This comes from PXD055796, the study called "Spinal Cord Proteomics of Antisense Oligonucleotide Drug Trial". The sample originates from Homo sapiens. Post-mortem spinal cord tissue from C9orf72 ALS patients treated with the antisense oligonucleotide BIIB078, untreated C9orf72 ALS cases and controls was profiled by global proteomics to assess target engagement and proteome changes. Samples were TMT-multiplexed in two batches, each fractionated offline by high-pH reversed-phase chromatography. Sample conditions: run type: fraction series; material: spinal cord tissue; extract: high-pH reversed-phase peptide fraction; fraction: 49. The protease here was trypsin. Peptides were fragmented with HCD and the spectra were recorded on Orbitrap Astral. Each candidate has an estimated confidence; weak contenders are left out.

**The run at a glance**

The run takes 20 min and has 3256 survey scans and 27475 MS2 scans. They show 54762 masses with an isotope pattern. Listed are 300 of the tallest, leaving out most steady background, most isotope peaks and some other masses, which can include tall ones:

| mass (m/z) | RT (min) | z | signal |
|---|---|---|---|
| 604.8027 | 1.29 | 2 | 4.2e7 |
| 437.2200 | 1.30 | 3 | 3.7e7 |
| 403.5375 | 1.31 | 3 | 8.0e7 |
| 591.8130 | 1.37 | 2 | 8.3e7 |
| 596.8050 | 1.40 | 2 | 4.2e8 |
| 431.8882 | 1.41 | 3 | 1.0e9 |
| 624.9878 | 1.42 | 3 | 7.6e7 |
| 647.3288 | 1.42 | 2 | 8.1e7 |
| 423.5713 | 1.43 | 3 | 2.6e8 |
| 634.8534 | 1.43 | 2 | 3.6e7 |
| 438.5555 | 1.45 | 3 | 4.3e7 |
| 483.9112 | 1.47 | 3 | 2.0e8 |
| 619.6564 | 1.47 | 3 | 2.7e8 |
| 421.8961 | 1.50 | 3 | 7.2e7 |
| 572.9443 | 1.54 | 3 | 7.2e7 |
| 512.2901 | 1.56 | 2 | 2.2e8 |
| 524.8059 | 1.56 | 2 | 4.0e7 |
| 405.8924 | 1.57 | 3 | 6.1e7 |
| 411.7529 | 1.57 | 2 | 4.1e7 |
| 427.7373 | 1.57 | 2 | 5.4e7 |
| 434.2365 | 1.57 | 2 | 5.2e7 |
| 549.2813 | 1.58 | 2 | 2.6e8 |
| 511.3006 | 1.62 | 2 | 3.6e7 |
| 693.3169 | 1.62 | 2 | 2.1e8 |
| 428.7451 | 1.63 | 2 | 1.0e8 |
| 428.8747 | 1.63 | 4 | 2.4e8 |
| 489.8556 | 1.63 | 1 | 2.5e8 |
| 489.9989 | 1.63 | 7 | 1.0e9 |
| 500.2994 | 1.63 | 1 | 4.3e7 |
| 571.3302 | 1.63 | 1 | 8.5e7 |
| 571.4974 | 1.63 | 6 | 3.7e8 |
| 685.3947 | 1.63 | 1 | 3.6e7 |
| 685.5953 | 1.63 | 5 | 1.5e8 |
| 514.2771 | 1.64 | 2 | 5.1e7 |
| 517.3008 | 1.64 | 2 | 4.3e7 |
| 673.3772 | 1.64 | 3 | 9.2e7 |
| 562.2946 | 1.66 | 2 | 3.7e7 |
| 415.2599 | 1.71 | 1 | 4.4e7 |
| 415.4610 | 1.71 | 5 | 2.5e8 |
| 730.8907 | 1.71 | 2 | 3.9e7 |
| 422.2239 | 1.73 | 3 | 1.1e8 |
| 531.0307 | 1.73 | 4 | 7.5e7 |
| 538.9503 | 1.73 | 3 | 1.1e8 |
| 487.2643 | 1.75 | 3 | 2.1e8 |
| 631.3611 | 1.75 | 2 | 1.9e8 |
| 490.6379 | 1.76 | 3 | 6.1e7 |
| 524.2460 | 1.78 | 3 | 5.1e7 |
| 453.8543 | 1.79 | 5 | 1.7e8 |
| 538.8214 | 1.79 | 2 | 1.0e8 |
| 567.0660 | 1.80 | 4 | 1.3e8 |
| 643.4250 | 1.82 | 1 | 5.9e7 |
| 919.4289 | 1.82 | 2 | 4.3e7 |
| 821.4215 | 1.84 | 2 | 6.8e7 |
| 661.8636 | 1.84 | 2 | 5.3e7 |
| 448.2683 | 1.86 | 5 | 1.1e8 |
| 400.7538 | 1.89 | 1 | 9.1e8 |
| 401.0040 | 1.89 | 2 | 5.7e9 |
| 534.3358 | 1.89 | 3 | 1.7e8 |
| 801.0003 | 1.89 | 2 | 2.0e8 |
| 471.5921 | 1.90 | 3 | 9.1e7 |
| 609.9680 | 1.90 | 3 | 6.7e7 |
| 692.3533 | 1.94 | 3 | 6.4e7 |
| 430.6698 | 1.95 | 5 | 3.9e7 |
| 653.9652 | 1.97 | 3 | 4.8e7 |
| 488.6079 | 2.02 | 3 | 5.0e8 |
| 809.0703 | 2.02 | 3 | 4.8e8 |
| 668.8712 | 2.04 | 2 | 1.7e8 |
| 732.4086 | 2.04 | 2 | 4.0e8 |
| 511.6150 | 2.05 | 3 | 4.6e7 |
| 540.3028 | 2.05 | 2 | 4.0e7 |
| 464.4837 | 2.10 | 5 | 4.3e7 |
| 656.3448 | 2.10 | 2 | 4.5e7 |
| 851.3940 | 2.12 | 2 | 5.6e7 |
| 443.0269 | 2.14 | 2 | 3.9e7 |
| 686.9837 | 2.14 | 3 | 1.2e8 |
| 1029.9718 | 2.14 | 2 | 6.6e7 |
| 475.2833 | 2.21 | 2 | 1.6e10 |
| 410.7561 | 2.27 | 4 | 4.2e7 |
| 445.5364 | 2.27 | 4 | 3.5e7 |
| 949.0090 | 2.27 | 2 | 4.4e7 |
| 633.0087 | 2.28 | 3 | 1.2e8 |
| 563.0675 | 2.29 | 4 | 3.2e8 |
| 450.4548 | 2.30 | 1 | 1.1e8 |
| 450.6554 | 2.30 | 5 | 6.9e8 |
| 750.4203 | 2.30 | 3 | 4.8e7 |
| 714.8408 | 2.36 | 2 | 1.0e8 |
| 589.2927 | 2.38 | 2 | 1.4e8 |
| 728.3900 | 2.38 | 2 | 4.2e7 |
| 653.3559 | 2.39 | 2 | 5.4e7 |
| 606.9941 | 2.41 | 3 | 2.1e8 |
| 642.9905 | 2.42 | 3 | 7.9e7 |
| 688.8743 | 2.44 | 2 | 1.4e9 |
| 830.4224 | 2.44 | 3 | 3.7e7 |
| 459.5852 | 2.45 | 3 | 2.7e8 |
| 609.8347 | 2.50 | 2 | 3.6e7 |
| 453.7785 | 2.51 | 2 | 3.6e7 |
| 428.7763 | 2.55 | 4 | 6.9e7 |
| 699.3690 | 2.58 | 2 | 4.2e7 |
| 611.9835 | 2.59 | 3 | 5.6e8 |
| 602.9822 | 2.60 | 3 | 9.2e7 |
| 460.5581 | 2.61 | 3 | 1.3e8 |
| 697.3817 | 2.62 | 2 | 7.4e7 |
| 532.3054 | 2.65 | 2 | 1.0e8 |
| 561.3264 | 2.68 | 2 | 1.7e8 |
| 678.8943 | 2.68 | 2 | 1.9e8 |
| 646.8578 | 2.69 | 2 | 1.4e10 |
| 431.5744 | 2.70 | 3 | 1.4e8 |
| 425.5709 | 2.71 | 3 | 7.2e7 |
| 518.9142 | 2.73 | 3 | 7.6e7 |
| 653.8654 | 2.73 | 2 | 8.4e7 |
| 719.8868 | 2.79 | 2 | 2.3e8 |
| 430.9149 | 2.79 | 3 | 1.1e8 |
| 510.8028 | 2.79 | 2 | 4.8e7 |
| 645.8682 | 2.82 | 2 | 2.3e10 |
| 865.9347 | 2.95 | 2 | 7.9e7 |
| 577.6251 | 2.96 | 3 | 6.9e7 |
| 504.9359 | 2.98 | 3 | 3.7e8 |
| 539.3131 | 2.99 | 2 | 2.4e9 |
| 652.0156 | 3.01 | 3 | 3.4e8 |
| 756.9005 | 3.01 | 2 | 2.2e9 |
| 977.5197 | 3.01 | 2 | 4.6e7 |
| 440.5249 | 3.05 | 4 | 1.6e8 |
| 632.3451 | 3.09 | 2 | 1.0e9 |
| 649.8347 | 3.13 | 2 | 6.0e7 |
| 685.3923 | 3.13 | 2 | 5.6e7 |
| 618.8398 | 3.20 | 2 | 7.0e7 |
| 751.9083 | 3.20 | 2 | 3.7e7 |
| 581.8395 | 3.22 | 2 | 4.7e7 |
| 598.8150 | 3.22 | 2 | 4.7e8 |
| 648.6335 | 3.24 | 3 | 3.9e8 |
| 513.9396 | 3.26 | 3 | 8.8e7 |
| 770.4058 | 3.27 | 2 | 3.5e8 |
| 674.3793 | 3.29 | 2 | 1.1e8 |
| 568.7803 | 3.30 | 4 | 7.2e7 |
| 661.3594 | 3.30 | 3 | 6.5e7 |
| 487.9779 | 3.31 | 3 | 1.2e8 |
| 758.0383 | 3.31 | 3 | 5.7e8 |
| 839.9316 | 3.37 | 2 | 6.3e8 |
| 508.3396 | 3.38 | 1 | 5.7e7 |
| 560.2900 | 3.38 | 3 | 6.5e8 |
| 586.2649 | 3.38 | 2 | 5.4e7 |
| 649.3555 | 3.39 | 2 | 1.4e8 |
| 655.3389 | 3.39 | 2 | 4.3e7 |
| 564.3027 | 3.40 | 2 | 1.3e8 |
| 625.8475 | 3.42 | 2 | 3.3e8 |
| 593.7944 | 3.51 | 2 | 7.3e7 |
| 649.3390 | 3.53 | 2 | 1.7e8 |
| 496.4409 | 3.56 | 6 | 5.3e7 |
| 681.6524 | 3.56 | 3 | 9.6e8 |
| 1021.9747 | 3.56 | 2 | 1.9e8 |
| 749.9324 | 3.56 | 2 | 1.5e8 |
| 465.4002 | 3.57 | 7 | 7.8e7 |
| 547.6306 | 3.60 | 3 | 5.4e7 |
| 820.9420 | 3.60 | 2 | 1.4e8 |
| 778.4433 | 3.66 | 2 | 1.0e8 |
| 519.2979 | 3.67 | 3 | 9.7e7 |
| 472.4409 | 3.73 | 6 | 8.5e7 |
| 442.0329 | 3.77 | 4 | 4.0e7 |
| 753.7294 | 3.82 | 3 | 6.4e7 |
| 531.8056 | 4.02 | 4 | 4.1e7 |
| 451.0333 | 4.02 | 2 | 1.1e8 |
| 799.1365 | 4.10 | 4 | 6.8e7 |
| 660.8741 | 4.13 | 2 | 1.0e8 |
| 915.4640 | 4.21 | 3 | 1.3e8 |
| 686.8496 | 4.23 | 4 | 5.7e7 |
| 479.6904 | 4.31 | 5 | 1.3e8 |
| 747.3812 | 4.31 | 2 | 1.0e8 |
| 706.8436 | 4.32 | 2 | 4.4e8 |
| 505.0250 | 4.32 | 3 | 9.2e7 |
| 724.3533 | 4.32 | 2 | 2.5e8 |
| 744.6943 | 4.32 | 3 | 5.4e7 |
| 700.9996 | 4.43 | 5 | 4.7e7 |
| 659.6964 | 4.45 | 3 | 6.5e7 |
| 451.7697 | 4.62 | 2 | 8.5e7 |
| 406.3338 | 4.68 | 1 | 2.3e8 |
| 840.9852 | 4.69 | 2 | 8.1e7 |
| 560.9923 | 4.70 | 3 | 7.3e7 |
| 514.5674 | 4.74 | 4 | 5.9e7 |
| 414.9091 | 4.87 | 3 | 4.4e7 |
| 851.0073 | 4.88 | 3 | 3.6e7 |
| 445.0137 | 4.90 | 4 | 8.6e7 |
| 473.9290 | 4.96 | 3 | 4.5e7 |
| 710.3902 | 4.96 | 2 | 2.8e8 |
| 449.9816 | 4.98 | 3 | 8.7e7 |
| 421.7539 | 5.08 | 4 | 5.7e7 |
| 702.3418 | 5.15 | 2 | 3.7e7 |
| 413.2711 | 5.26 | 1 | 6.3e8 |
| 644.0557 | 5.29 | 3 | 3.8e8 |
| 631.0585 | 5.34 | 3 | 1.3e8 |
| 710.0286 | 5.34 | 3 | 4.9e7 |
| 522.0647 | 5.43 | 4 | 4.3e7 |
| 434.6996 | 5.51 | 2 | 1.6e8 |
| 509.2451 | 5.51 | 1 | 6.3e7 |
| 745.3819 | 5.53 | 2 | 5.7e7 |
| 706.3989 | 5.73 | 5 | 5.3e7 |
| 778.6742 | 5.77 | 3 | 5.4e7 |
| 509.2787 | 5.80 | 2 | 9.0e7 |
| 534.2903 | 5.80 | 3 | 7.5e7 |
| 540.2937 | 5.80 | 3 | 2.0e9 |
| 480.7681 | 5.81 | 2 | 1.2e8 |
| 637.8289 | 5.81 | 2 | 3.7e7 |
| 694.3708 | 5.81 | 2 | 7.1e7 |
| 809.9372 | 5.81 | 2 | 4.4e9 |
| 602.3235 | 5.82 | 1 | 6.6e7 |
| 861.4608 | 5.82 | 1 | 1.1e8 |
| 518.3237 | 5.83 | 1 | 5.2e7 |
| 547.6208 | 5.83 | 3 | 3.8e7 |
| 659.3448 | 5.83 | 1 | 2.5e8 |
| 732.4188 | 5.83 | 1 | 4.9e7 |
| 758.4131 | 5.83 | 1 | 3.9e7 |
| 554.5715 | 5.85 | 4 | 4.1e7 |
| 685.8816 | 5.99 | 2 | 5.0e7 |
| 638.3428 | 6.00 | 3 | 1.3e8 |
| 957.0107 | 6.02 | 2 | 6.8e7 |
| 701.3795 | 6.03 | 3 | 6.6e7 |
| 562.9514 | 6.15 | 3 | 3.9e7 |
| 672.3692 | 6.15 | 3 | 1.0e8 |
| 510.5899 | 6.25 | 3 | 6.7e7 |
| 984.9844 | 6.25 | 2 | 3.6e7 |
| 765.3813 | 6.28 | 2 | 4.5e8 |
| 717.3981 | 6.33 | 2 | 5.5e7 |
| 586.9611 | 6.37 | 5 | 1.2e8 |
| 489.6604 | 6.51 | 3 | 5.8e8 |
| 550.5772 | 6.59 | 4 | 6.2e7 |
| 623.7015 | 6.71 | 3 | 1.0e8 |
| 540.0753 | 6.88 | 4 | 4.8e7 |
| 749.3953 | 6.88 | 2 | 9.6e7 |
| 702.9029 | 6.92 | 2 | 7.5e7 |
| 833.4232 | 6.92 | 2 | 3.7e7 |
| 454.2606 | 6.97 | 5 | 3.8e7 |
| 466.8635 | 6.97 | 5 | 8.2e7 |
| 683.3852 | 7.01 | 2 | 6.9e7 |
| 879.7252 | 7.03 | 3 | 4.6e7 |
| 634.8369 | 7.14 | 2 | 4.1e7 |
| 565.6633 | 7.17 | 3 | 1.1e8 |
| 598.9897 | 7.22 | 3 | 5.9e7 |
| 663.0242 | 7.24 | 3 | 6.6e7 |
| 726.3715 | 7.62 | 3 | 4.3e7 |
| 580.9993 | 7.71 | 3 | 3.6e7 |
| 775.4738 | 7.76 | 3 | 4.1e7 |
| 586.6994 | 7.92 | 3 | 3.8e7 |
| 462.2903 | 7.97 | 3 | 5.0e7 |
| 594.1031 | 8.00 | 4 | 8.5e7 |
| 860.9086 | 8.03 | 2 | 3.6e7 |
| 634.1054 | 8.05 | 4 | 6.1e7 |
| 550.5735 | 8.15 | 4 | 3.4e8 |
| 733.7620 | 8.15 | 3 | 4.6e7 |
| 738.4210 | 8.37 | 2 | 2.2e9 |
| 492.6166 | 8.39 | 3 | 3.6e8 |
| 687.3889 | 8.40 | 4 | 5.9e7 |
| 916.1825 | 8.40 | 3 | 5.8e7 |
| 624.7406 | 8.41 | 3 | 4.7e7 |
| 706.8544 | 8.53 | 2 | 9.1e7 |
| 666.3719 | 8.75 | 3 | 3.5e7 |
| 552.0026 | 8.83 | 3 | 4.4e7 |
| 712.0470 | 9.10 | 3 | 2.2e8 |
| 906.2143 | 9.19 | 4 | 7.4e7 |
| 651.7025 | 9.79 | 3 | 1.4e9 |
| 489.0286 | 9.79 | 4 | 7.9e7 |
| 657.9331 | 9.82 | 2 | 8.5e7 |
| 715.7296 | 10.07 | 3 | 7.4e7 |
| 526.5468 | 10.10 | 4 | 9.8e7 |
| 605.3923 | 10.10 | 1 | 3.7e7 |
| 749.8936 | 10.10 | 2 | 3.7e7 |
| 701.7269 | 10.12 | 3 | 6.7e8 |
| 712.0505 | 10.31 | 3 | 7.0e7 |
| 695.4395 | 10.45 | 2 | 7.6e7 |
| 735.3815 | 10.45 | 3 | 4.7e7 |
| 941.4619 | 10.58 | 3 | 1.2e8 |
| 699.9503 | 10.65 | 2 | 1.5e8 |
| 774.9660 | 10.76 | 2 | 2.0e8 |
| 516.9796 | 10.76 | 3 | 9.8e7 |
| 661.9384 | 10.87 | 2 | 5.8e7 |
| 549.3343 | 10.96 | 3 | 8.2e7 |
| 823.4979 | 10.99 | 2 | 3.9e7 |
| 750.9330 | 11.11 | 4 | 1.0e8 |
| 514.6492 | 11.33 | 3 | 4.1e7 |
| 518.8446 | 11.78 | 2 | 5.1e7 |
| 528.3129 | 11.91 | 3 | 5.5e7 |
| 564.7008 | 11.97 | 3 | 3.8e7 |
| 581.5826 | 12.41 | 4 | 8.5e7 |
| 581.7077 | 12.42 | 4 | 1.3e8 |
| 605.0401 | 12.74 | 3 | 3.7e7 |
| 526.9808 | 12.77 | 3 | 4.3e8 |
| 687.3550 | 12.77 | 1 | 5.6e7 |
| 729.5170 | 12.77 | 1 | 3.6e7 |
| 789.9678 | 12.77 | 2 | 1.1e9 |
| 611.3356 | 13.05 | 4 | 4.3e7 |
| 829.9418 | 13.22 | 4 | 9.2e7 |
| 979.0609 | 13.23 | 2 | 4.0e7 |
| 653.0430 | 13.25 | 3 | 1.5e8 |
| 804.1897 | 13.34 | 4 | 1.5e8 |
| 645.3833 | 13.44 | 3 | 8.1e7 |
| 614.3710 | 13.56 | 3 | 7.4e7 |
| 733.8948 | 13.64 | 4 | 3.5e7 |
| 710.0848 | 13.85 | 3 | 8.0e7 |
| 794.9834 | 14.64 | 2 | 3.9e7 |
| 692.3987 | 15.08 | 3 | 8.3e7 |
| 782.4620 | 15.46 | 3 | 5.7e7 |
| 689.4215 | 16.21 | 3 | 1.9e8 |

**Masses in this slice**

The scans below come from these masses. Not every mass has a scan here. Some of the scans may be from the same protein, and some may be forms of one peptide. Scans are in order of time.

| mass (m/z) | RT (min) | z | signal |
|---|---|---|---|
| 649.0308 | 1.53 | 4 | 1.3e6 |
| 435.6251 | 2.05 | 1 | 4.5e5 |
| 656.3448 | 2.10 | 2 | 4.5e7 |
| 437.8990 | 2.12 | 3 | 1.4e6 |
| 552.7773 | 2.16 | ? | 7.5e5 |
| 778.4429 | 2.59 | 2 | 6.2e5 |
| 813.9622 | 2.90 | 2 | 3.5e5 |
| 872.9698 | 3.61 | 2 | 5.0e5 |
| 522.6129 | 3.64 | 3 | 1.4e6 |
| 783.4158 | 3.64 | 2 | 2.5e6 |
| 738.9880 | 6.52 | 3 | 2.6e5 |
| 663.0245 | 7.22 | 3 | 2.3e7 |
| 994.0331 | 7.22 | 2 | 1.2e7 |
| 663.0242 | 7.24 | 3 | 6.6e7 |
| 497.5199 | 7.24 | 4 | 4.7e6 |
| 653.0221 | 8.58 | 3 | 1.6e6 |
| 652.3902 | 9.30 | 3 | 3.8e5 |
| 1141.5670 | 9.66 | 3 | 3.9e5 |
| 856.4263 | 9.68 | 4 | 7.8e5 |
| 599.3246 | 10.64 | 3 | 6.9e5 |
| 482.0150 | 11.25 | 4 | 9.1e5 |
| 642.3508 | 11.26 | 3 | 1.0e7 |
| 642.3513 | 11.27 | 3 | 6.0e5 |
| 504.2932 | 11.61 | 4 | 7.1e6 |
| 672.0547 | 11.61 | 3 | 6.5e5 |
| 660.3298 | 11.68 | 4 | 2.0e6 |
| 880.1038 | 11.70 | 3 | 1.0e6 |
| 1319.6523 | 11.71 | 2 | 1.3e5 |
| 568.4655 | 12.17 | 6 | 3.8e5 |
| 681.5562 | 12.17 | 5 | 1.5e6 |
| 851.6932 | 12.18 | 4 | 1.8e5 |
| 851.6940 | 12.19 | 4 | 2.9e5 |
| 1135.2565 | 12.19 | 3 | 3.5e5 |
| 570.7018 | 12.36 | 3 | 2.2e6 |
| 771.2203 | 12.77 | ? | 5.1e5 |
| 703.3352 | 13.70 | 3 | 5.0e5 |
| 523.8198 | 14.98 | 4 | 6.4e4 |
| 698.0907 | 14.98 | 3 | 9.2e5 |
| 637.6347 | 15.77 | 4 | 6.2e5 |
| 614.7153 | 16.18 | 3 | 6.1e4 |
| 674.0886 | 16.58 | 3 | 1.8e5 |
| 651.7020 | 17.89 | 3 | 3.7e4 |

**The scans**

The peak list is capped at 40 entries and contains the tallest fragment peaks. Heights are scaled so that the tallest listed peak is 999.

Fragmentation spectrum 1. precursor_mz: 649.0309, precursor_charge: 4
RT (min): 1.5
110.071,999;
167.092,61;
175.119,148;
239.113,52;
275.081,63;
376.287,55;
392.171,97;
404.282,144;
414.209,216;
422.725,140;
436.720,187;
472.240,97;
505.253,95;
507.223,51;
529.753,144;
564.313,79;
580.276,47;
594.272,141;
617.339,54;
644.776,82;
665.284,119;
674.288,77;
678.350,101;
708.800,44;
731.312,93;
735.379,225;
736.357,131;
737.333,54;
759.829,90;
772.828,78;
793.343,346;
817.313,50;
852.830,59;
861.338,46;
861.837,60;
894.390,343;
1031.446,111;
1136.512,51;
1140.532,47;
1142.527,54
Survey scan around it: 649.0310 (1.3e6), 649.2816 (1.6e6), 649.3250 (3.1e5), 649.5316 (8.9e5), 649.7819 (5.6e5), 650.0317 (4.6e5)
Match: (+304.21)-VC(+57.02)NGHADEC(+57.02)NTHTGAC(+57.02)LGC(+57.02)R
Estimated probability: 0.99
Protein: Laminin subunit beta-2 (LAMB2, P55268)
Fragment assignments:
ion	m/z
immonium H	110.071
y7	793.343
y8	894.390
b4	735.379
b5^2	436.720
y1	175.119
b7^2	529.753
b1	404.282
b8^2	594.272
y5	665.284
y9	1031.446
b3	678.350
y3	392.171
b6^2	472.240
y4	505.253
b10^2	731.312
precursor-NH3^4	644.776
b2	564.313
b11-H2O^2	772.828
b9^2	674.288
internal C(+57.02)N	275.081
y15^2 M+1	861.837
y15-NH3^2	852.830
a1	376.287
internal TH	239.113
y9-H2O^2	507.223
y14-NH3^2	817.313
y15^2	861.338

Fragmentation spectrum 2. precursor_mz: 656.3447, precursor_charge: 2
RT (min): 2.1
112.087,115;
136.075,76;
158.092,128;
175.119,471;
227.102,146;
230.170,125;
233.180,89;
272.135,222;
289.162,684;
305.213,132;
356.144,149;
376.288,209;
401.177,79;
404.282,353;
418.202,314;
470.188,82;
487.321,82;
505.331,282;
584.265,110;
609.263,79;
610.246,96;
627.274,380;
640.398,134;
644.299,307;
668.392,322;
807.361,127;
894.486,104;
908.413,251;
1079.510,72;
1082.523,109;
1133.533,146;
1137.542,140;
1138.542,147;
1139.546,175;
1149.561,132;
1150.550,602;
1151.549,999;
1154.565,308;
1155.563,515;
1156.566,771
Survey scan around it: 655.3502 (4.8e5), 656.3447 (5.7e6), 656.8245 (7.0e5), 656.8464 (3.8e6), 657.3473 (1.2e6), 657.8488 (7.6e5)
Match: (+304.21)-VTYPEENR
Estimated probability: 0.99
Protein: Urea transporter 1 (SLC14A1, Q13336)
Fragment assignments:
ion	m/z
y2	289.162
y1	175.119
y5-NH3	627.274
b1	404.282
b3	668.392
y3	418.202
y5	644.299
b2	505.331
y7	908.413
y2-NH3	272.135
a1	376.288
internal PEE	356.144
internal PE	227.102
a3	640.398
tag ion	305.213
y1-NH3	158.092
y6	807.361
immonium R-NH3	112.087
b5	894.486
internal PEEN	470.188
b2-H2O	487.321
y3-NH3	401.177
immonium Y	136.075

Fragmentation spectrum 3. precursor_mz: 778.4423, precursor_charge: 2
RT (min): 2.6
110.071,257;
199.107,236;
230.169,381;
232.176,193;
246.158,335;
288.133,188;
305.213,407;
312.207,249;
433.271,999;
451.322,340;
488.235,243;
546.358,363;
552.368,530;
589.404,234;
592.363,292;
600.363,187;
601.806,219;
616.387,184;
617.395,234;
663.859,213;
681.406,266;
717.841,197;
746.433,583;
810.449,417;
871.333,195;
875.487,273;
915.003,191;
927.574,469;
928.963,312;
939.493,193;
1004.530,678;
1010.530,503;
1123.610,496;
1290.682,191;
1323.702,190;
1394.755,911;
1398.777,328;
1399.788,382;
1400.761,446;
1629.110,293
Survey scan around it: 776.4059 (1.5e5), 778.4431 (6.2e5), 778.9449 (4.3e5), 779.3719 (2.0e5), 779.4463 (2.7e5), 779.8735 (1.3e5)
Match: (+304.21)-QLAEEETK(+304.21)
Estimated probability: 0.99
Protein: E3 ubiquitin-protein ligase HUWE1 (HUWE1, Q7Z6Z7)
Fragment assignments:
ion	m/z
b1	433.271
b6	1004.530
b4	746.433
y2	552.368
y6	1010.530
y7	1123.610
y4	810.449
tag ion	305.213
b2	546.358
y1	451.322
b5	875.487
y3	681.406
a3	589.404
b3	617.395
y5	939.493
b3-NH3	600.363

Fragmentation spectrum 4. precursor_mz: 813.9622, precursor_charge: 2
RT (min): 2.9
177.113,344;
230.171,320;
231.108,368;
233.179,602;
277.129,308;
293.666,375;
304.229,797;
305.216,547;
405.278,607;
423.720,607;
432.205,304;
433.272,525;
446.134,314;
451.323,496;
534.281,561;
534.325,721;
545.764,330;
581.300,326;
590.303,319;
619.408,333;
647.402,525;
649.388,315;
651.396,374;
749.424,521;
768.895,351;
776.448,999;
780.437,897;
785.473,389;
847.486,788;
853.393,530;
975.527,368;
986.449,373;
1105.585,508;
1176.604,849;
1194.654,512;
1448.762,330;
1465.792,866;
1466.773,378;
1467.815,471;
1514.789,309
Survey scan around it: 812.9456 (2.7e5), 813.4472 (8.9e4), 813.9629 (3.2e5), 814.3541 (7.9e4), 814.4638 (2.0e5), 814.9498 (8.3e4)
Match: (+304.21)-QTLEAEEAK(+304.21)
Estimated probability: 0.99
Protein: Drebrin (DBN1, Q16643)
Fragment assignments:
ion	m/z
b4	776.448
y4	780.437
b8	1176.604
b5	847.486
b2	534.325
a1	405.278
tag ion	305.216
b1	433.272
b3	647.402
y8	1194.654
b7	1105.585
y1	451.323
y3	651.396
a3	619.408

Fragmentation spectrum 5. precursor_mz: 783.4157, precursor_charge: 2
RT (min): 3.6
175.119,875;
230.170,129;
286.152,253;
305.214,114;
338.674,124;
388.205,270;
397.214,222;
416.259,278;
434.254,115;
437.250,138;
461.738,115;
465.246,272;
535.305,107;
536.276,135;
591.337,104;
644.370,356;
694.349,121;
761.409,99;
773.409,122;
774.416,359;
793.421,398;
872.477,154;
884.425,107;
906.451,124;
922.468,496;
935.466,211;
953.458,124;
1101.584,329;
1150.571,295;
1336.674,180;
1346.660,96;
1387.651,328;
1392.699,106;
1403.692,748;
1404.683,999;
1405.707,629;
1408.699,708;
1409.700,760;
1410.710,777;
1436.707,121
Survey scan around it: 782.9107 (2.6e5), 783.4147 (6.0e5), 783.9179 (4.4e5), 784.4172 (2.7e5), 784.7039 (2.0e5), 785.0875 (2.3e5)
Match: (+304.21)-C(+57.02)AGTVEVEIQR
Estimated probability: 0.99
Protein: Scavenger receptor cysteine-rich type 1 protein M130 (CD163, Q86VB7)
Fragment assignments:
ion	m/z
y1	175.119
b6	922.468
b5	793.421
precursor-H2O^2	774.416
y5	644.370
y10	1101.584
b8	1150.571
y3	416.259
b1	465.246
y2-NH3	286.152
y7	872.477
a1	437.250
b2	536.276
y6	773.409
b4	694.349
tag ion	305.214

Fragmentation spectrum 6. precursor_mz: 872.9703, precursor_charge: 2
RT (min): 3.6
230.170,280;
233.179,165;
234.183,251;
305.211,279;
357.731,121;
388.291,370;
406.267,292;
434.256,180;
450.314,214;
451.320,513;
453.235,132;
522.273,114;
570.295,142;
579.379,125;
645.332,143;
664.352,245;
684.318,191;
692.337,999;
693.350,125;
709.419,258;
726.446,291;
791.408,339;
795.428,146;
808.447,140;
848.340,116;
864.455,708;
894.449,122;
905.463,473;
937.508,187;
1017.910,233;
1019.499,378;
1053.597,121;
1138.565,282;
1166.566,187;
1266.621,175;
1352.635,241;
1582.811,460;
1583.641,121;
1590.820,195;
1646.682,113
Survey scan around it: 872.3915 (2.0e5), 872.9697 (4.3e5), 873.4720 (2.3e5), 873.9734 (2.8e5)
Match: (+304.21)-EEEVNNFQK(+304.21)
Estimated probability: 0.99
Protein: Septin-11 (SEPTIN11, Q9NVA2)
Fragment assignments:
ion	m/z
b3	692.337
precursor-NH3^2	864.455
y1	451.320
b5	905.463
b6	1019.499
b4	791.408
a1	406.267
y3	726.446
a7	1138.565
tag ion	305.211
y3-NH3	709.419
a3	664.352
b7	1166.566
y5-NH3	937.508
b1	434.256
y2	579.379
y6	1053.597

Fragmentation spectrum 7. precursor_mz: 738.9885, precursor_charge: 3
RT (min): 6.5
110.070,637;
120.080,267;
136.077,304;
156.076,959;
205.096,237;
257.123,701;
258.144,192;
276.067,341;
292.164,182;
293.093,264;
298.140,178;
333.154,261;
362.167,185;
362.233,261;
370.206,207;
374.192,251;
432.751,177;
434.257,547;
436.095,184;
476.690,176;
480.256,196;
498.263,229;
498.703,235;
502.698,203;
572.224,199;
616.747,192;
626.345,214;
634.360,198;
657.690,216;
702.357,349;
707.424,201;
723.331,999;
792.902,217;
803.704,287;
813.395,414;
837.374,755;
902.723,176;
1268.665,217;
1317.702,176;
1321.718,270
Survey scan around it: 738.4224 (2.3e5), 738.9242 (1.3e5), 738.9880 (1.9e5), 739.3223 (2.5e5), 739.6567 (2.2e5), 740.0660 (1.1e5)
Match: (+304.21)-EC(+57.02)ENC(+57.02)DC(+57.02)LQGFQLTH
Estimated probability: 0.99
Protein: Tubulin beta-3 chain (TUBB3, Q13509)
Fragment assignments:
ion	m/z
b3	723.331
y1	156.076
b4	837.374
y2	257.123
immonium H	110.070
b1	434.257
y7-NH3	813.395
y6	702.357
internal C(+57.02)D	276.067
immonium F	120.080
internal QGF	333.154
internal GF	205.096
y4	498.263
y3	370.206
y4-H2O	480.256
internal C(+57.02)DC(+57.02)	436.095

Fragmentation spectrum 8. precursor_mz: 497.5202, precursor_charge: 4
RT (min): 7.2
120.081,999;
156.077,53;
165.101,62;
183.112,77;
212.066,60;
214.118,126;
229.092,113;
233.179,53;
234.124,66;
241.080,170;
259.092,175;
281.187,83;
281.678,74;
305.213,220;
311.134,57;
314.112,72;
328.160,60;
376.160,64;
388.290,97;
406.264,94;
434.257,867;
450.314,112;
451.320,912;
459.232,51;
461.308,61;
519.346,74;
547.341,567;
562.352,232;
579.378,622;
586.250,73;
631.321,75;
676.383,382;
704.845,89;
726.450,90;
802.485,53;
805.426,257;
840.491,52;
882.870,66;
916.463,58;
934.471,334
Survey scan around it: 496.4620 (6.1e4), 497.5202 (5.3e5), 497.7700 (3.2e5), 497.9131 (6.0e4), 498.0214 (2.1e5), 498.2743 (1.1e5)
Against scan 6, the neutral mass is about 242.13 Da heavier. Shared peaks include scan 6's b1, y1, y2 and y3. Moved by the same mass: that scan's b3 to 934.471 (b5 here).
Match: (+304.21)-ELEEEVNNFQK(+304.21)
Estimated probability: 0.99
Protein: Septin-11 (SEPTIN11, Q9NVA2)
Fragment assignments:
ion	m/z
immonium F	120.081
y1	451.320
b1	434.257
y2	579.378
b2	547.341
b3	676.383
b5	934.471
b4	805.426
y2-NH3	562.352
tag ion	305.213
internal EE	259.092
internal EE-H2O	241.080
internal VN	214.118
internal NN	229.092
a1	406.264
y3	726.450
a2	519.346
y2-NH3^2	281.678
internal NNF	376.160
internal VNN	328.160
b5-H2O	916.463
y4	840.491

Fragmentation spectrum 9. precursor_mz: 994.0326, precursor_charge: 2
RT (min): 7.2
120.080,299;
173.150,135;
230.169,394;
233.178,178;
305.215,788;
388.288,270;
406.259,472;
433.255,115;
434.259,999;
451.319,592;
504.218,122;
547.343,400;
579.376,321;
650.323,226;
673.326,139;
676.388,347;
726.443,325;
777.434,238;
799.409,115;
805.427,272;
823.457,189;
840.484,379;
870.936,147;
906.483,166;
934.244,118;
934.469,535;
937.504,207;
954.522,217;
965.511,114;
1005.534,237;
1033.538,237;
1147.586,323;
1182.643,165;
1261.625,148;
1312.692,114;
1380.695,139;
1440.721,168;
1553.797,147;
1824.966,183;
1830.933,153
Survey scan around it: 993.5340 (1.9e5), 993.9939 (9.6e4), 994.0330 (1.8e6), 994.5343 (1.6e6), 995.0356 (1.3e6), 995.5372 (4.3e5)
Same neutral mass as scan 8, at another charge and at about the same time. The peaks in common include that scan's b2, b3, b4, b5, y1, y2, y3 and y4.
Match: (+304.21)-ELEEEVNNFQK(+304.21)
Estimated probability: 0.99
Protein: Septin-11 (SEPTIN11, Q9NVA2)
Fragment assignments:
ion	m/z
b1	434.259
tag ion	305.215
y1	451.319
b5	934.469
a1	406.259
b2	547.343
y4	840.484
b3	676.388
y3	726.443
b7	1147.586
y2	579.376
immonium F	120.080
b4	805.427
a4	777.434
b6	1033.538
y5	954.522
y5-NH3	937.504
y4-NH3	823.457
y9	1440.721
y7	1182.643
b8	1261.625
y10	1553.797
internal NNFQ	504.218

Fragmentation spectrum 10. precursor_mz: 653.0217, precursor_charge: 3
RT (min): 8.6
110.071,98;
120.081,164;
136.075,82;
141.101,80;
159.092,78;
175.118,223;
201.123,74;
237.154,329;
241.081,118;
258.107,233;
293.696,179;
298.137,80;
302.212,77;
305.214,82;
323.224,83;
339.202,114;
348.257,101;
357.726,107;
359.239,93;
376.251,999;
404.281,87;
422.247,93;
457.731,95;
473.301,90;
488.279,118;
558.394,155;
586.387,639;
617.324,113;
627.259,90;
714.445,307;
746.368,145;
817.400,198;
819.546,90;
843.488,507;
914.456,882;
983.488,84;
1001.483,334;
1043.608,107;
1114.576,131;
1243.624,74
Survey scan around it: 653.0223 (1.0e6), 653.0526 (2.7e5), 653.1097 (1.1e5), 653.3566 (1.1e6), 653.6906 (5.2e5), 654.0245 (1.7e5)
Match: (+304.21)-APLQELSPAEEEALR
Estimated probability: 0.99
Protein: 4-hydroxy-2-oxoglutarate aldolase, mitochondrial (HOGA1, Q86XE5)
Fragment assignments:
ion	m/z
b1	376.251
y8	914.456
b3	586.387
b5	843.488
y9	1001.483
b4	714.445
internal QE	258.107
y1	175.118
y7	817.400
a3	558.394
y6	746.368
y10	1114.576
y4	488.279
internal PLQ	339.202
y5	617.324
b7	1043.608
a1	348.257
y8^2	457.731
y3	359.239
b2	473.301
internal PAEEEA	627.259
y9-H2O	983.488
tag ion	305.214
internal PAE	298.137
y11	1243.624
internal LS	201.123

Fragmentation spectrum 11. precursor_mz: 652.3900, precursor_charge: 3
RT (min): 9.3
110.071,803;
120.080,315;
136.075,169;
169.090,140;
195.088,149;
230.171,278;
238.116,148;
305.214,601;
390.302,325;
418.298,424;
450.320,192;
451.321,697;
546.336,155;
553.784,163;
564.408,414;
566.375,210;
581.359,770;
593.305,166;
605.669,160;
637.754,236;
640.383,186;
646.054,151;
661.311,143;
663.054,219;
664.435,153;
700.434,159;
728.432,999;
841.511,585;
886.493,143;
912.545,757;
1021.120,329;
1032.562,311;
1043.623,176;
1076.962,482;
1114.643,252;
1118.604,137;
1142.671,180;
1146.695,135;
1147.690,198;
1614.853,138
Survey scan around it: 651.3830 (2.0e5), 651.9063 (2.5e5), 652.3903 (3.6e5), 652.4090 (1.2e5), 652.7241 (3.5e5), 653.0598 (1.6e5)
Match: (+304.21)-LYFIAPTGHSLK(+304.21)
Estimated probability: 0.99
Protein: Septin-11 (SEPTIN11, Q9NVA2) (or a close relative)
Fragment assignments:
ion	m/z
b3	728.432
immonium H	110.071
b2	581.359
b5	912.545
y1	451.321
tag ion	305.214
b4	841.511
b1	418.298
y2	564.408
a1	390.302
immonium F	120.080
y8	1114.643
y7	1043.623
immonium Y	136.075
internal PTGHSL	593.305
a3	700.434
internal GH	195.088

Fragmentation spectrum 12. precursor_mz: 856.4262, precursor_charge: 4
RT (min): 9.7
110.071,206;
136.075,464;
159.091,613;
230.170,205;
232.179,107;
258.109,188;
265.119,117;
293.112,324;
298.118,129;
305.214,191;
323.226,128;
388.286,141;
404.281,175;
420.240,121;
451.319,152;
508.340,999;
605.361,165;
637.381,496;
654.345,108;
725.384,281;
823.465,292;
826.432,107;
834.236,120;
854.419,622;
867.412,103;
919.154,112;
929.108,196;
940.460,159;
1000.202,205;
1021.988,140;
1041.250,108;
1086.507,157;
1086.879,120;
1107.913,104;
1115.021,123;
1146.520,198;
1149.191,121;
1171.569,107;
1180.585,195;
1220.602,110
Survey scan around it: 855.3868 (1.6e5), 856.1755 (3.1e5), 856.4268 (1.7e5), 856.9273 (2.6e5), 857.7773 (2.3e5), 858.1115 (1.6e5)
Match: (+304.21)-DFSAEYEEDGK(+304.21)YEGLQEWEGK(+304.21) as its M+1 isotope
Estimated probability: 0.99
Protein: Apolipoprotein B-100 (APOB, P04114)
Fragment assignments:
ion	m/z
y2	508.340
b5	854.419
immonium W	159.091
y3	637.381
immonium Y	136.075
internal EY	293.112
y4	823.465
b4	725.384
b7	1146.520
tag ion	305.214
internal QE	258.109
b11^2	940.460
b13^2	1086.507
y1	451.319
b12^2	1021.988
b14^2	1115.021
b1	420.240
internal EY-CO	265.119
b3	654.345
b15^2	1171.569

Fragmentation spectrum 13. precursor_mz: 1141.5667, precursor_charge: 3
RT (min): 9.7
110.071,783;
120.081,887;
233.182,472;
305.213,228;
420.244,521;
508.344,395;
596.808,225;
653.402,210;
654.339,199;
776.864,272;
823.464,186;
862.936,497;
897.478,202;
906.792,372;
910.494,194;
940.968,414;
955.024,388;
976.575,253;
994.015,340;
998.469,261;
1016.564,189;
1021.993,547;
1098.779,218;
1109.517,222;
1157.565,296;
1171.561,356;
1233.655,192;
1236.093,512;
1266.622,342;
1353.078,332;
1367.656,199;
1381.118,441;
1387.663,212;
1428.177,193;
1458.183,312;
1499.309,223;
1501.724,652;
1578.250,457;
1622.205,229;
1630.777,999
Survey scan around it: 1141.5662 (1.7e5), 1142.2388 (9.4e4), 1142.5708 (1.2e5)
Match: (+304.21)-DFSAEYEEDGK(+304.21)YEGLQEWEGK(+304.21) as its M+1 isotope
Estimated probability: 0.70
Protein: Apolipoprotein B-100 (APOB, P04114), if the peptide is right
Fragment assignments:
ion	m/z
immonium F	120.081
y20^2	1501.724
b12^2	1021.993
b1	420.244
y2	508.344
b15^2	1171.561
tag ion	305.213
b3	654.339
y19^2	1428.177
y8-NH3	1233.655
y12^2	1016.564
y4	823.464

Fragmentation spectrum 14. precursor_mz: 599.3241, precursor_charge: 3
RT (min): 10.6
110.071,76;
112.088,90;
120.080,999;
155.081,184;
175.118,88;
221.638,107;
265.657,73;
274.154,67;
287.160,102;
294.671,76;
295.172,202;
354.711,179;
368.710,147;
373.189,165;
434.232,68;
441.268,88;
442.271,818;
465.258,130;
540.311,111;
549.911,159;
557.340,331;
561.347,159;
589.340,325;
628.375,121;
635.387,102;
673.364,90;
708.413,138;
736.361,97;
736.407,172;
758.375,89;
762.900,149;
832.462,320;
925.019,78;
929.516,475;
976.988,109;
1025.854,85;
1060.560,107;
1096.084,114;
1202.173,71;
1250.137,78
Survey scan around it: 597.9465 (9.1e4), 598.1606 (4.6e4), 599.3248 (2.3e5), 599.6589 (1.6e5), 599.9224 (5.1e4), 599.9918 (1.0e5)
Match: (+304.21)-HFFMPGFAPLTAR
Estimated probability: 0.99
Protein: Tubulin beta-3 chain (TUBB3, Q13509)
Fragment assignments:
ion	m/z
immonium F	120.080
b1	442.271
y9	929.516
y5	557.340
b2	589.340
y8	832.462
b2^2	295.172
internal PG	155.081
b3	736.407
a2	561.347
b3^2	368.710
a3	708.413
y9^2	465.258
y6	628.375
y5-NH3	540.311
y10	1060.560
b1^2	221.638
y1	175.118
immonium H	110.071
b4^2	434.232

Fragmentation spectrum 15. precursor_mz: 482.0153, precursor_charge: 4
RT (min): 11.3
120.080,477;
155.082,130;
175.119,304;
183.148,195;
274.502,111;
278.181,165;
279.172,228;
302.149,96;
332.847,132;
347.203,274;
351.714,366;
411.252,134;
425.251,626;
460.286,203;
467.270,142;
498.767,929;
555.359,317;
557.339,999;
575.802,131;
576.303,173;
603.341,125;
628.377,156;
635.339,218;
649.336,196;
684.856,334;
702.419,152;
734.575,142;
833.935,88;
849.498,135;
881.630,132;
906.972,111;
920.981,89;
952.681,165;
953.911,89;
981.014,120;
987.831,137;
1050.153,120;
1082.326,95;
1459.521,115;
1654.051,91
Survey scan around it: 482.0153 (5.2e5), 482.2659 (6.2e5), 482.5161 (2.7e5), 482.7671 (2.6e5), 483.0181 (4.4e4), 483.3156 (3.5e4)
Compared with scan 14, this peptide measures about 129.08 Da heavier. The peaks in common include that scan's y1, y5 and y6. Shifted by that mass, divided by the ion's charge: scan 14's b4^2 to 498.767 (b5^2 here).
Match: (+304.21)-LHFFM(+15.99)PGFAPLTAR
Estimated probability: 0.99
Protein: Tubulin beta-3 chain (TUBB3, Q13509)
Fragment assignments:
ion	m/z
y5	557.339
b5^2	498.767
b4^2	425.251
immonium F	120.080
b3^2	351.714
b9^2	684.856
b2	555.359
y1	175.119
y3	347.203
y5^2	279.172
y4	460.286
b8^2	649.336
b7^2 M+1	576.303
b2^2	278.181
y6	628.377
b3	702.419
b4	849.498
b7^2	575.802
internal PG	155.082
internal PGF	302.149

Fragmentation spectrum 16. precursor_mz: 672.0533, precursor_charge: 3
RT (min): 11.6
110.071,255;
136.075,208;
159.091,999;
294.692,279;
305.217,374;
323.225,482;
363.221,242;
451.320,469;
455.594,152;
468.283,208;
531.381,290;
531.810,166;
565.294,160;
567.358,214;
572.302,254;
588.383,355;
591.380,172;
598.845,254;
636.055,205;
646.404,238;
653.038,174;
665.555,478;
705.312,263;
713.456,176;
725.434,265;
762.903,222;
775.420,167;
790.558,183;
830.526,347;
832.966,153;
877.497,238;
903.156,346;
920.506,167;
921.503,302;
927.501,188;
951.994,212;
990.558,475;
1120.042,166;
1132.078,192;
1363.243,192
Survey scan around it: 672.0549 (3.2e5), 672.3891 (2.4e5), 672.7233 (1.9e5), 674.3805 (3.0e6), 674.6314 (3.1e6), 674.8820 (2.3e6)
Match: (+304.21)-LLDIAC(+57.02)WIHHK(+304.21)
Estimated probability: 0.99
Protein: Cathepsin D (CTSD, P07339)
Fragment assignments:
ion	m/z
immonium W	159.091
b6	990.558
y1	451.320
y2	588.383
b5	830.526
b2	531.381
y2^2	294.692
y3	725.434
immonium H	110.071
y3^2	363.221
b3	646.404

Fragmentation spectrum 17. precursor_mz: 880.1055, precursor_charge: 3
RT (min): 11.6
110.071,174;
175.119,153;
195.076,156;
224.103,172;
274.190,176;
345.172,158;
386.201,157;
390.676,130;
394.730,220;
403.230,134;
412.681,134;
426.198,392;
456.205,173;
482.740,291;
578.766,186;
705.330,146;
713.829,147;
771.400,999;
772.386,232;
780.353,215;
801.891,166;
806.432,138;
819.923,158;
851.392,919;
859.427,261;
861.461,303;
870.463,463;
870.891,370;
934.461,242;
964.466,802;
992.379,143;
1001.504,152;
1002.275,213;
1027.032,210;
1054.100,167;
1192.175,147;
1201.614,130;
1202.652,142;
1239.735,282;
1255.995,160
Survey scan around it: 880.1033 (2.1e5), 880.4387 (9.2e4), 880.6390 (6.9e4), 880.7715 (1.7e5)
Match: (+304.21)-EGC(+57.02)EAIVDTGTSLMVGPVDEVR
Estimated probability: 0.90
Protein: Cathepsin D (CTSD, P07339)
Fragment assignments:
ion	m/z
y7	771.400
b5	851.392
b6	964.466
y8	870.463
b4	780.353
y2	274.190
y7^2	386.201
y1	175.119
y9	1001.504
y3	403.230
y11	1201.614

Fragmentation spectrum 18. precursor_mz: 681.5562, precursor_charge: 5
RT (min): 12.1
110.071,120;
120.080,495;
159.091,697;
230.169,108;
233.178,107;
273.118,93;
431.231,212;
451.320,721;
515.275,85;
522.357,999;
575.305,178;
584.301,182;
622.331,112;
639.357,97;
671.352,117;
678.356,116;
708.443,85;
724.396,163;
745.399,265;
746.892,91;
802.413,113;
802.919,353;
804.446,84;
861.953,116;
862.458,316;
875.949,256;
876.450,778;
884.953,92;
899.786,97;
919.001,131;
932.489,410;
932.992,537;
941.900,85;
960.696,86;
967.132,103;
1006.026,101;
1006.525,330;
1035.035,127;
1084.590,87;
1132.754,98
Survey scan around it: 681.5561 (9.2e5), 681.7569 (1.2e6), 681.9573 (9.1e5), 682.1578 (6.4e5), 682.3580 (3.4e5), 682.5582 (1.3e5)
Match: (+304.21)-SGAFGHLFRPDNFIFGQSGAGNNWAK(+304.21)
Estimated probability: 0.90
Protein: Tubulin beta-3 chain (TUBB3, Q13509)
Fragment assignments:
ion	m/z
y2	522.357
y1	451.320
immonium W	159.091
b14^2 M+1	932.992
immonium F	120.080
b14^2	932.489
b11^2	745.399
b13^2	875.949
b6^2	431.231
b13^3	584.301
b5	724.396
immonium H	110.071
b12^2	802.413
b15^2	1006.026
b9^2	639.357
internal GQS	273.118
y3	708.443

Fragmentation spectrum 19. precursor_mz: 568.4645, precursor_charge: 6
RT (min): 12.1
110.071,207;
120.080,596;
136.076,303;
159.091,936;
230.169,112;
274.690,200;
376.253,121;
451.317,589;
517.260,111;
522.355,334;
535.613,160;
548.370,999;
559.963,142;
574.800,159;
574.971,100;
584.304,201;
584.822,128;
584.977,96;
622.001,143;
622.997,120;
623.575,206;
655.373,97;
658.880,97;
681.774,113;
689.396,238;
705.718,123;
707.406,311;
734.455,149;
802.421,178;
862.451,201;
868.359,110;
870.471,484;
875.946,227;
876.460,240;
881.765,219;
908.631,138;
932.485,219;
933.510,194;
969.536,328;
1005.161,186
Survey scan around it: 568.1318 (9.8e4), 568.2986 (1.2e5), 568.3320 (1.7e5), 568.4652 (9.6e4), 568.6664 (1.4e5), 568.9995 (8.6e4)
Match: (+304.21)-SGAFGHLFRPDNFIFGQSGAGNNWAK(+304.21) as its M+2 isotope
Estimated probability: 0.50
Protein: Tubulin beta-3 chain (TUBB3, Q13509), if the peptide is right
Fragment assignments:
ion	m/z
immonium W	159.091
immonium F	120.080
y1	451.317
y2	522.355
b13^2	875.946
b14^2	932.485
immonium H	110.071
b13^3	584.304
b12^2	802.421
b14^3	622.001

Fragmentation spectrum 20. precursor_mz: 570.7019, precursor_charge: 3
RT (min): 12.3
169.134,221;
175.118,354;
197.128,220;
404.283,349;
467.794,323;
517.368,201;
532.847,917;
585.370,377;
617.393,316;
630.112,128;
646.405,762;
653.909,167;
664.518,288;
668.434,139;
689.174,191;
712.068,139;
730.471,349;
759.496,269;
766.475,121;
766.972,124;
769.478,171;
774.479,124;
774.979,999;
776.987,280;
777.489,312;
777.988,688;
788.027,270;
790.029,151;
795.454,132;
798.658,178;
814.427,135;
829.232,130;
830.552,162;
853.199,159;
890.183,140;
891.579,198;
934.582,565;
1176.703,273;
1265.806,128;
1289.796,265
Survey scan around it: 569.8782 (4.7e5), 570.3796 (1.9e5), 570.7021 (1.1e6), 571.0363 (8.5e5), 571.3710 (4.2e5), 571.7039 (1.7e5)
Match: (+304.21)-VIELPLRPLLSR
Estimated probability: 0.99
Protein: Serine/threonine-protein kinase ULK3 (ULK3, Q6PHR2)
Fragment assignments:
ion	m/z
y9^2	532.847
b3	646.405
y8-NH3	934.582
y5	585.370
y1	175.118
b1	404.283
y8-NH3^2	467.794
y10-NH3	1176.703
b4	759.496
y11-NH3	1289.796
b2	517.368
y11^2	653.909
b9^2	668.434

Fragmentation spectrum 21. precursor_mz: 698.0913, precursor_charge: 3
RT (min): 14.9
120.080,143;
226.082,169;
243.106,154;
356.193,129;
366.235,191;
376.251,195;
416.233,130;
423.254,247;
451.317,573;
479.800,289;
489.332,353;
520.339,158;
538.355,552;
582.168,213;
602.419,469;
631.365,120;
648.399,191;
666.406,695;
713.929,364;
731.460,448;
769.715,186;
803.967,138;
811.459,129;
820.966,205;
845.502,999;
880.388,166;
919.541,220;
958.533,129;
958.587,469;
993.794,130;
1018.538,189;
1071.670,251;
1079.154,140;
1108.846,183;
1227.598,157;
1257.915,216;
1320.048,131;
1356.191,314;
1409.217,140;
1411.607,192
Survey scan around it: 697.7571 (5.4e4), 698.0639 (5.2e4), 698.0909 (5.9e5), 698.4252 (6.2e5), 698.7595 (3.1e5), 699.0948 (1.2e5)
Match: (+304.21)-ALLENLLQNIQSK(+304.21)
Estimated probability: 0.99
Protein: Inositol polyphosphate 4-phosphatase type II (INPP4B, O15327)
Fragment assignments:
ion	m/z
b5	845.502
y3	666.406
y1	451.317
y2	538.355
b3	602.419
b6	958.587
b4	731.460
b2	489.332
b7	1071.670
b1	376.251
y3-H2O	648.399
y2-H2O	520.339
internal QN	243.106
internal LQN	356.193

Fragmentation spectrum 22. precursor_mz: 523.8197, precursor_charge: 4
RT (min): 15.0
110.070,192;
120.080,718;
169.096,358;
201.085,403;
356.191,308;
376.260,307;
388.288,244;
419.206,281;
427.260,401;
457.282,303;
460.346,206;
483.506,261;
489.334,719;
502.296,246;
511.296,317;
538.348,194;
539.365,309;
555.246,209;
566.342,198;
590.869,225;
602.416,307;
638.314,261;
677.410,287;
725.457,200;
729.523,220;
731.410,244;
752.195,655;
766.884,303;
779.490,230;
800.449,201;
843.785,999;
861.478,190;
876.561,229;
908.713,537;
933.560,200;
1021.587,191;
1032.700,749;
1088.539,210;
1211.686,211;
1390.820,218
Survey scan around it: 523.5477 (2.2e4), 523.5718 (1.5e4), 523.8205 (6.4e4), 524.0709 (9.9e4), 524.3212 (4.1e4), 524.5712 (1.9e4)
The same neutral mass as scan 21, in a different charge state and at about the same time. Recurring here: scan 21's b2, b3 and y2.
Match: (+304.21)-ALLENLLQNIQSK(+304.21)
Estimated probability: 0.90
Protein: Inositol polyphosphate 4-phosphatase type II (INPP4B, O15327)
Fragment assignments:
ion	m/z
b2	489.334
y6^2	511.296
b3	602.416
y6-H2O^2	502.296
y4	779.490
y2	538.348
y6	1021.587

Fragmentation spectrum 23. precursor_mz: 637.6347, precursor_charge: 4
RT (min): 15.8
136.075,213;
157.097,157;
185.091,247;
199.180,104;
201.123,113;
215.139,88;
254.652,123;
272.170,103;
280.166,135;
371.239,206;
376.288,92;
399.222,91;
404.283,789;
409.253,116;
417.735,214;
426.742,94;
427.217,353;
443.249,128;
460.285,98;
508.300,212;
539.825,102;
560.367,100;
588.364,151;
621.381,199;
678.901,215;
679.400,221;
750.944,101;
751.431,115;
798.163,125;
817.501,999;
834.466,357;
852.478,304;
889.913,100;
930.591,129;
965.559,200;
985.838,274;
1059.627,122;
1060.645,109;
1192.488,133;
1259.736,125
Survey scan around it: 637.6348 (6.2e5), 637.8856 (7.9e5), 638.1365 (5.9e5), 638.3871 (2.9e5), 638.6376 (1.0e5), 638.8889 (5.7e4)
Match: (+304.21)-VPSYTLILPSLELPVLHVPR
Estimated probability: 0.99
Protein: Apolipoprotein B-100 (APOB, P04114)
Fragment assignments:
ion	m/z
y7	817.501
b1	404.283
b5-H2O	834.466
internal PSLE	427.217
b5	852.478
internal PS	185.091
y12^2 M+1	679.400
y12^2	678.901
immonium Y	136.075
y4	508.300
y3	371.239
b6	965.559
y5	621.381
internal PS-CO	157.097
b3	588.364
y8	930.591
internal SLEL	443.249
y11	1259.736
y4^2	254.652
y9	1059.627
y7^2	409.253
b4	751.431
internal SL	201.123
b7-H2O	1060.645
y2	272.170
a3	560.367
a1	376.288
internal TL	215.139

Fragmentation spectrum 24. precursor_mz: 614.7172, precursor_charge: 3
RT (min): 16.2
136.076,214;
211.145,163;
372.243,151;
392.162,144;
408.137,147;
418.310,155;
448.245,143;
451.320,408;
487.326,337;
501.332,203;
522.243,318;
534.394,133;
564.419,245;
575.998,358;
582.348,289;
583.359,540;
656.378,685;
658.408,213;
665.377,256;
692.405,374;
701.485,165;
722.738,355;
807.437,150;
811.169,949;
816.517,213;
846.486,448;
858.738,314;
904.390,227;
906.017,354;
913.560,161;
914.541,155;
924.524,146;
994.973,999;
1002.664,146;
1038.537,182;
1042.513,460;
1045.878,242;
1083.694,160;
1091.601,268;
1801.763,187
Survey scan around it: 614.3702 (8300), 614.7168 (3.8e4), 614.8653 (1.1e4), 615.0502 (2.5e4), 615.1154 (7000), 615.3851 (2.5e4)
Match: (+304.21)-LLVADLLYWK(+304.21)
Estimated probability: 0.40
Protein: Isoform RTN2-B of Reticulon-2 (RTN2, O75298-2), if the peptide is right
Fragment assignments:
ion	m/z
y8^2	656.378
y1	451.320
immonium Y	136.076
b5	816.517
b4	701.485
y4	913.560

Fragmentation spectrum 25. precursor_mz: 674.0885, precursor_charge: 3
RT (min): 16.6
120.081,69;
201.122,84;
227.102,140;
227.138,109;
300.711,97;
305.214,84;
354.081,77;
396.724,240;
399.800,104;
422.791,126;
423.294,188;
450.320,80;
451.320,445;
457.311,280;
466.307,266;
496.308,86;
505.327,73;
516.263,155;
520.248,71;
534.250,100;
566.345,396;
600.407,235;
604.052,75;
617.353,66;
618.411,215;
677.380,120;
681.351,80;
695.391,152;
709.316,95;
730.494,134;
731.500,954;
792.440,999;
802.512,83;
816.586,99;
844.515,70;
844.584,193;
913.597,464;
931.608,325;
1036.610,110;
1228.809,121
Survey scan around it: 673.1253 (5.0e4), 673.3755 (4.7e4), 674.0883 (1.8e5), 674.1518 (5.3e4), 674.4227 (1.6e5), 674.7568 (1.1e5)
Match: (+304.21)-LLSLISIALPEN(+0.98)K(+304.21)
Estimated probability: 0.98
Protein: E3 ubiquitin-protein ligase HUWE1 (HUWE1, Q7Z6Z7)
Fragment assignments:
ion	m/z
y4	792.440
b4	731.500
b6-H2O	913.597
y1	451.320
y2	566.345
b6	931.608
y4^2	396.724
b3-H2O	600.407
b3	618.411
b5	844.584
y3	695.391
internal PE	227.102
b9	1228.809
y3-H2O	677.380
a5	816.586
tag ion	305.214
internal LS	201.122

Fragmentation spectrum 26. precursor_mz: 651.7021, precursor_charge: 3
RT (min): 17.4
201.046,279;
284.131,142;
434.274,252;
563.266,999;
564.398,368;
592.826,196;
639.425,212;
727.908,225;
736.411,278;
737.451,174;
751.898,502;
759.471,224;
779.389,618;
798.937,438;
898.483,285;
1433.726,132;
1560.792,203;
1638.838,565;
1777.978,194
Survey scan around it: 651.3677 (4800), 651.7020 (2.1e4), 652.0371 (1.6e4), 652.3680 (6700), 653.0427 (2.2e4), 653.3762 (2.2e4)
Match: no reliable match

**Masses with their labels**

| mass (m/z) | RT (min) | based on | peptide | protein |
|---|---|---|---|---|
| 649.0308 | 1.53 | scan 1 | (+304.21)-VC(+57.02)NGHADEC(+57.02)NTHTGAC(+57.02)LGC(+57.02)R | LAMB2 |
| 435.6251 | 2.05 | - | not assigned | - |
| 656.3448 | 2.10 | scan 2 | (+304.21)-VTYPEENR | SLC14A1 |
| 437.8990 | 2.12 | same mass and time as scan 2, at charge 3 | (+304.21)-VTYPEENR | SLC14A1 |
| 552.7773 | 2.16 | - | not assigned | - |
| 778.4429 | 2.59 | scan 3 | (+304.21)-QLAEEETK(+304.21) | HUWE1 |
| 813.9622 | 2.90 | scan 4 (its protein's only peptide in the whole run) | (+304.21)-QTLEAEEAK(+304.21) | DBN1 (rests on one peptide) |
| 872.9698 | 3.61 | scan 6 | (+304.21)-EEEVNNFQK(+304.21) | SEPTIN11 |
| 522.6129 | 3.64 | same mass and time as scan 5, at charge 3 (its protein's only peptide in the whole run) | (+304.21)-C(+57.02)AGTVEVEIQR | CD163 (rests on one peptide) |
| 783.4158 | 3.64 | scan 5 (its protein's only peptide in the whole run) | (+304.21)-C(+57.02)AGTVEVEIQR | CD163 (rests on one peptide) |
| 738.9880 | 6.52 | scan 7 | (+304.21)-EC(+57.02)ENC(+57.02)DC(+57.02)LQGFQLTH | TUBB3 |
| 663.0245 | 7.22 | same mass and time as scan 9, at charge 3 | (+304.21)-ELEEEVNNFQK(+304.21) | SEPTIN11 |
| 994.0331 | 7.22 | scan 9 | (+304.21)-ELEEEVNNFQK(+304.21) | SEPTIN11 |
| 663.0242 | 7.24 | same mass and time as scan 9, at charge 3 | (+304.21)-ELEEEVNNFQK(+304.21) | SEPTIN11 |
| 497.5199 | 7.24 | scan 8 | (+304.21)-ELEEEVNNFQK(+304.21) | SEPTIN11 |
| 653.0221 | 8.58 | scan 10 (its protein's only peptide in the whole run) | (+304.21)-APLQELSPAEEEALR | HOGA1 (rests on one peptide) |
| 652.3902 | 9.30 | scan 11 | (+304.21)-LYFIAPTGHSLK(+304.21) | SEPTIN11 (or a close relative) |
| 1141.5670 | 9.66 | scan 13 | (+304.21)-DFSAEYEEDGK(+304.21)YEGLQEWEGK(+304.21) as its M+1 isotope (uncertain) | APOB, if the peptide is right |
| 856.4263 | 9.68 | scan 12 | (+304.21)-DFSAEYEEDGK(+304.21)YEGLQEWEGK(+304.21) as its M+1 isotope | APOB |
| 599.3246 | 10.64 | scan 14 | (+304.21)-HFFMPGFAPLTAR | TUBB3 |
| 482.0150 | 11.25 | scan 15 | (+304.21)-LHFFM(+15.99)PGFAPLTAR | TUBB3 |
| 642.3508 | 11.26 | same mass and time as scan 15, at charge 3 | (+304.21)-LHFFM(+15.99)PGFAPLTAR | TUBB3 |
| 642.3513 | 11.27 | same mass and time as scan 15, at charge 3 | (+304.21)-LHFFM(+15.99)PGFAPLTAR | TUBB3 |
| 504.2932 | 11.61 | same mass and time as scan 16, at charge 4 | (+304.21)-LLDIAC(+57.02)WIHHK(+304.21) | CTSD |
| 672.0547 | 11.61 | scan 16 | (+304.21)-LLDIAC(+57.02)WIHHK(+304.21) | CTSD |
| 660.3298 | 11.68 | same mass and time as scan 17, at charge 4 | (+304.21)-EGC(+57.02)EAIVDTGTSLMVGPVDEVR | CTSD |
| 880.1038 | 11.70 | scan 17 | (+304.21)-EGC(+57.02)EAIVDTGTSLMVGPVDEVR | CTSD |
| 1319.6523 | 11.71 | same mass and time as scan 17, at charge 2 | (+304.21)-EGC(+57.02)EAIVDTGTSLMVGPVDEVR | CTSD |
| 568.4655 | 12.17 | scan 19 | (+304.21)-SGAFGHLFRPDNFIFGQSGAGNNWAK(+304.21) as its M+2 isotope (only a guess) | TUBB3, if the peptide is right |
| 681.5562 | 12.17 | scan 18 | (+304.21)-SGAFGHLFRPDNFIFGQSGAGNNWAK(+304.21) | TUBB3 |
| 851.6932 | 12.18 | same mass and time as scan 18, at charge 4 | (+304.21)-SGAFGHLFRPDNFIFGQSGAGNNWAK(+304.21) | TUBB3 |
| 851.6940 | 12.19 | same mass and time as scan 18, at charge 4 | (+304.21)-SGAFGHLFRPDNFIFGQSGAGNNWAK(+304.21) | TUBB3 |
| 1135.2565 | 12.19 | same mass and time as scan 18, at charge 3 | (+304.21)-SGAFGHLFRPDNFIFGQSGAGNNWAK(+304.21) | TUBB3 |
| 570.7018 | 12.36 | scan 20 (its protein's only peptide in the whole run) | (+304.21)-VIELPLRPLLSR | ULK3 (rests on one peptide) |
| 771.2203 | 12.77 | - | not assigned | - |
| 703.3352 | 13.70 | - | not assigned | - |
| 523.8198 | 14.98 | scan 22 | (+304.21)-ALLENLLQNIQSK(+304.21) | INPP4B |
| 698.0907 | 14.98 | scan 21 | (+304.21)-ALLENLLQNIQSK(+304.21) | INPP4B |
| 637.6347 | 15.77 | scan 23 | (+304.21)-VPSYTLILPSLELPVLHVPR | APOB |
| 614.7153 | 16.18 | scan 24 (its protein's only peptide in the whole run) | (+304.21)-LLVADLLYWK(+304.21) (only a guess) | RTN2, if the peptide is right (rests on one peptide) |
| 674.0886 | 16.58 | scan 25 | (+304.21)-LLSLISIALPEN(+0.98)K(+304.21) | HUWE1 |
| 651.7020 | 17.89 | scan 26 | not assigned | - |

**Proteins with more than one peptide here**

- Scans 3 and 25: 2 peptides of E3 ubiquitin-protein ligase HUWE1 (HUWE1, Q7Z6Z7). These scans cover residues 2696-2703 and 3456-3468 of its 4374 residues.
- Scans 6, 8, 9 and 11: 3 peptides of Septin-11 (SEPTIN11, Q9NVA2). These scans cover residues 151-162 and 387-397 of its 429 residues. 1 of the peptides could also come from a close relative.
- Scans 7, 14, 15 and 18: 4 peptides of Tubulin beta-3 chain (TUBB3, Q13509). These scans cover residues 78-103, 123-137 and 263-276 of its 450 residues. Scan 19 may belong here too.
- Scans 12 and 23: 2 peptides of Apolipoprotein B-100 (APOB, P04114). These scans cover residues 3292-3311 and 3953-3973 of its 4563 residues. Scan 13 may belong here too.
- Scans 16 and 17: 2 peptides of Cathepsin D (CTSD, P07339). These scans cover residues 112-122 and 288-309 of its 412 residues.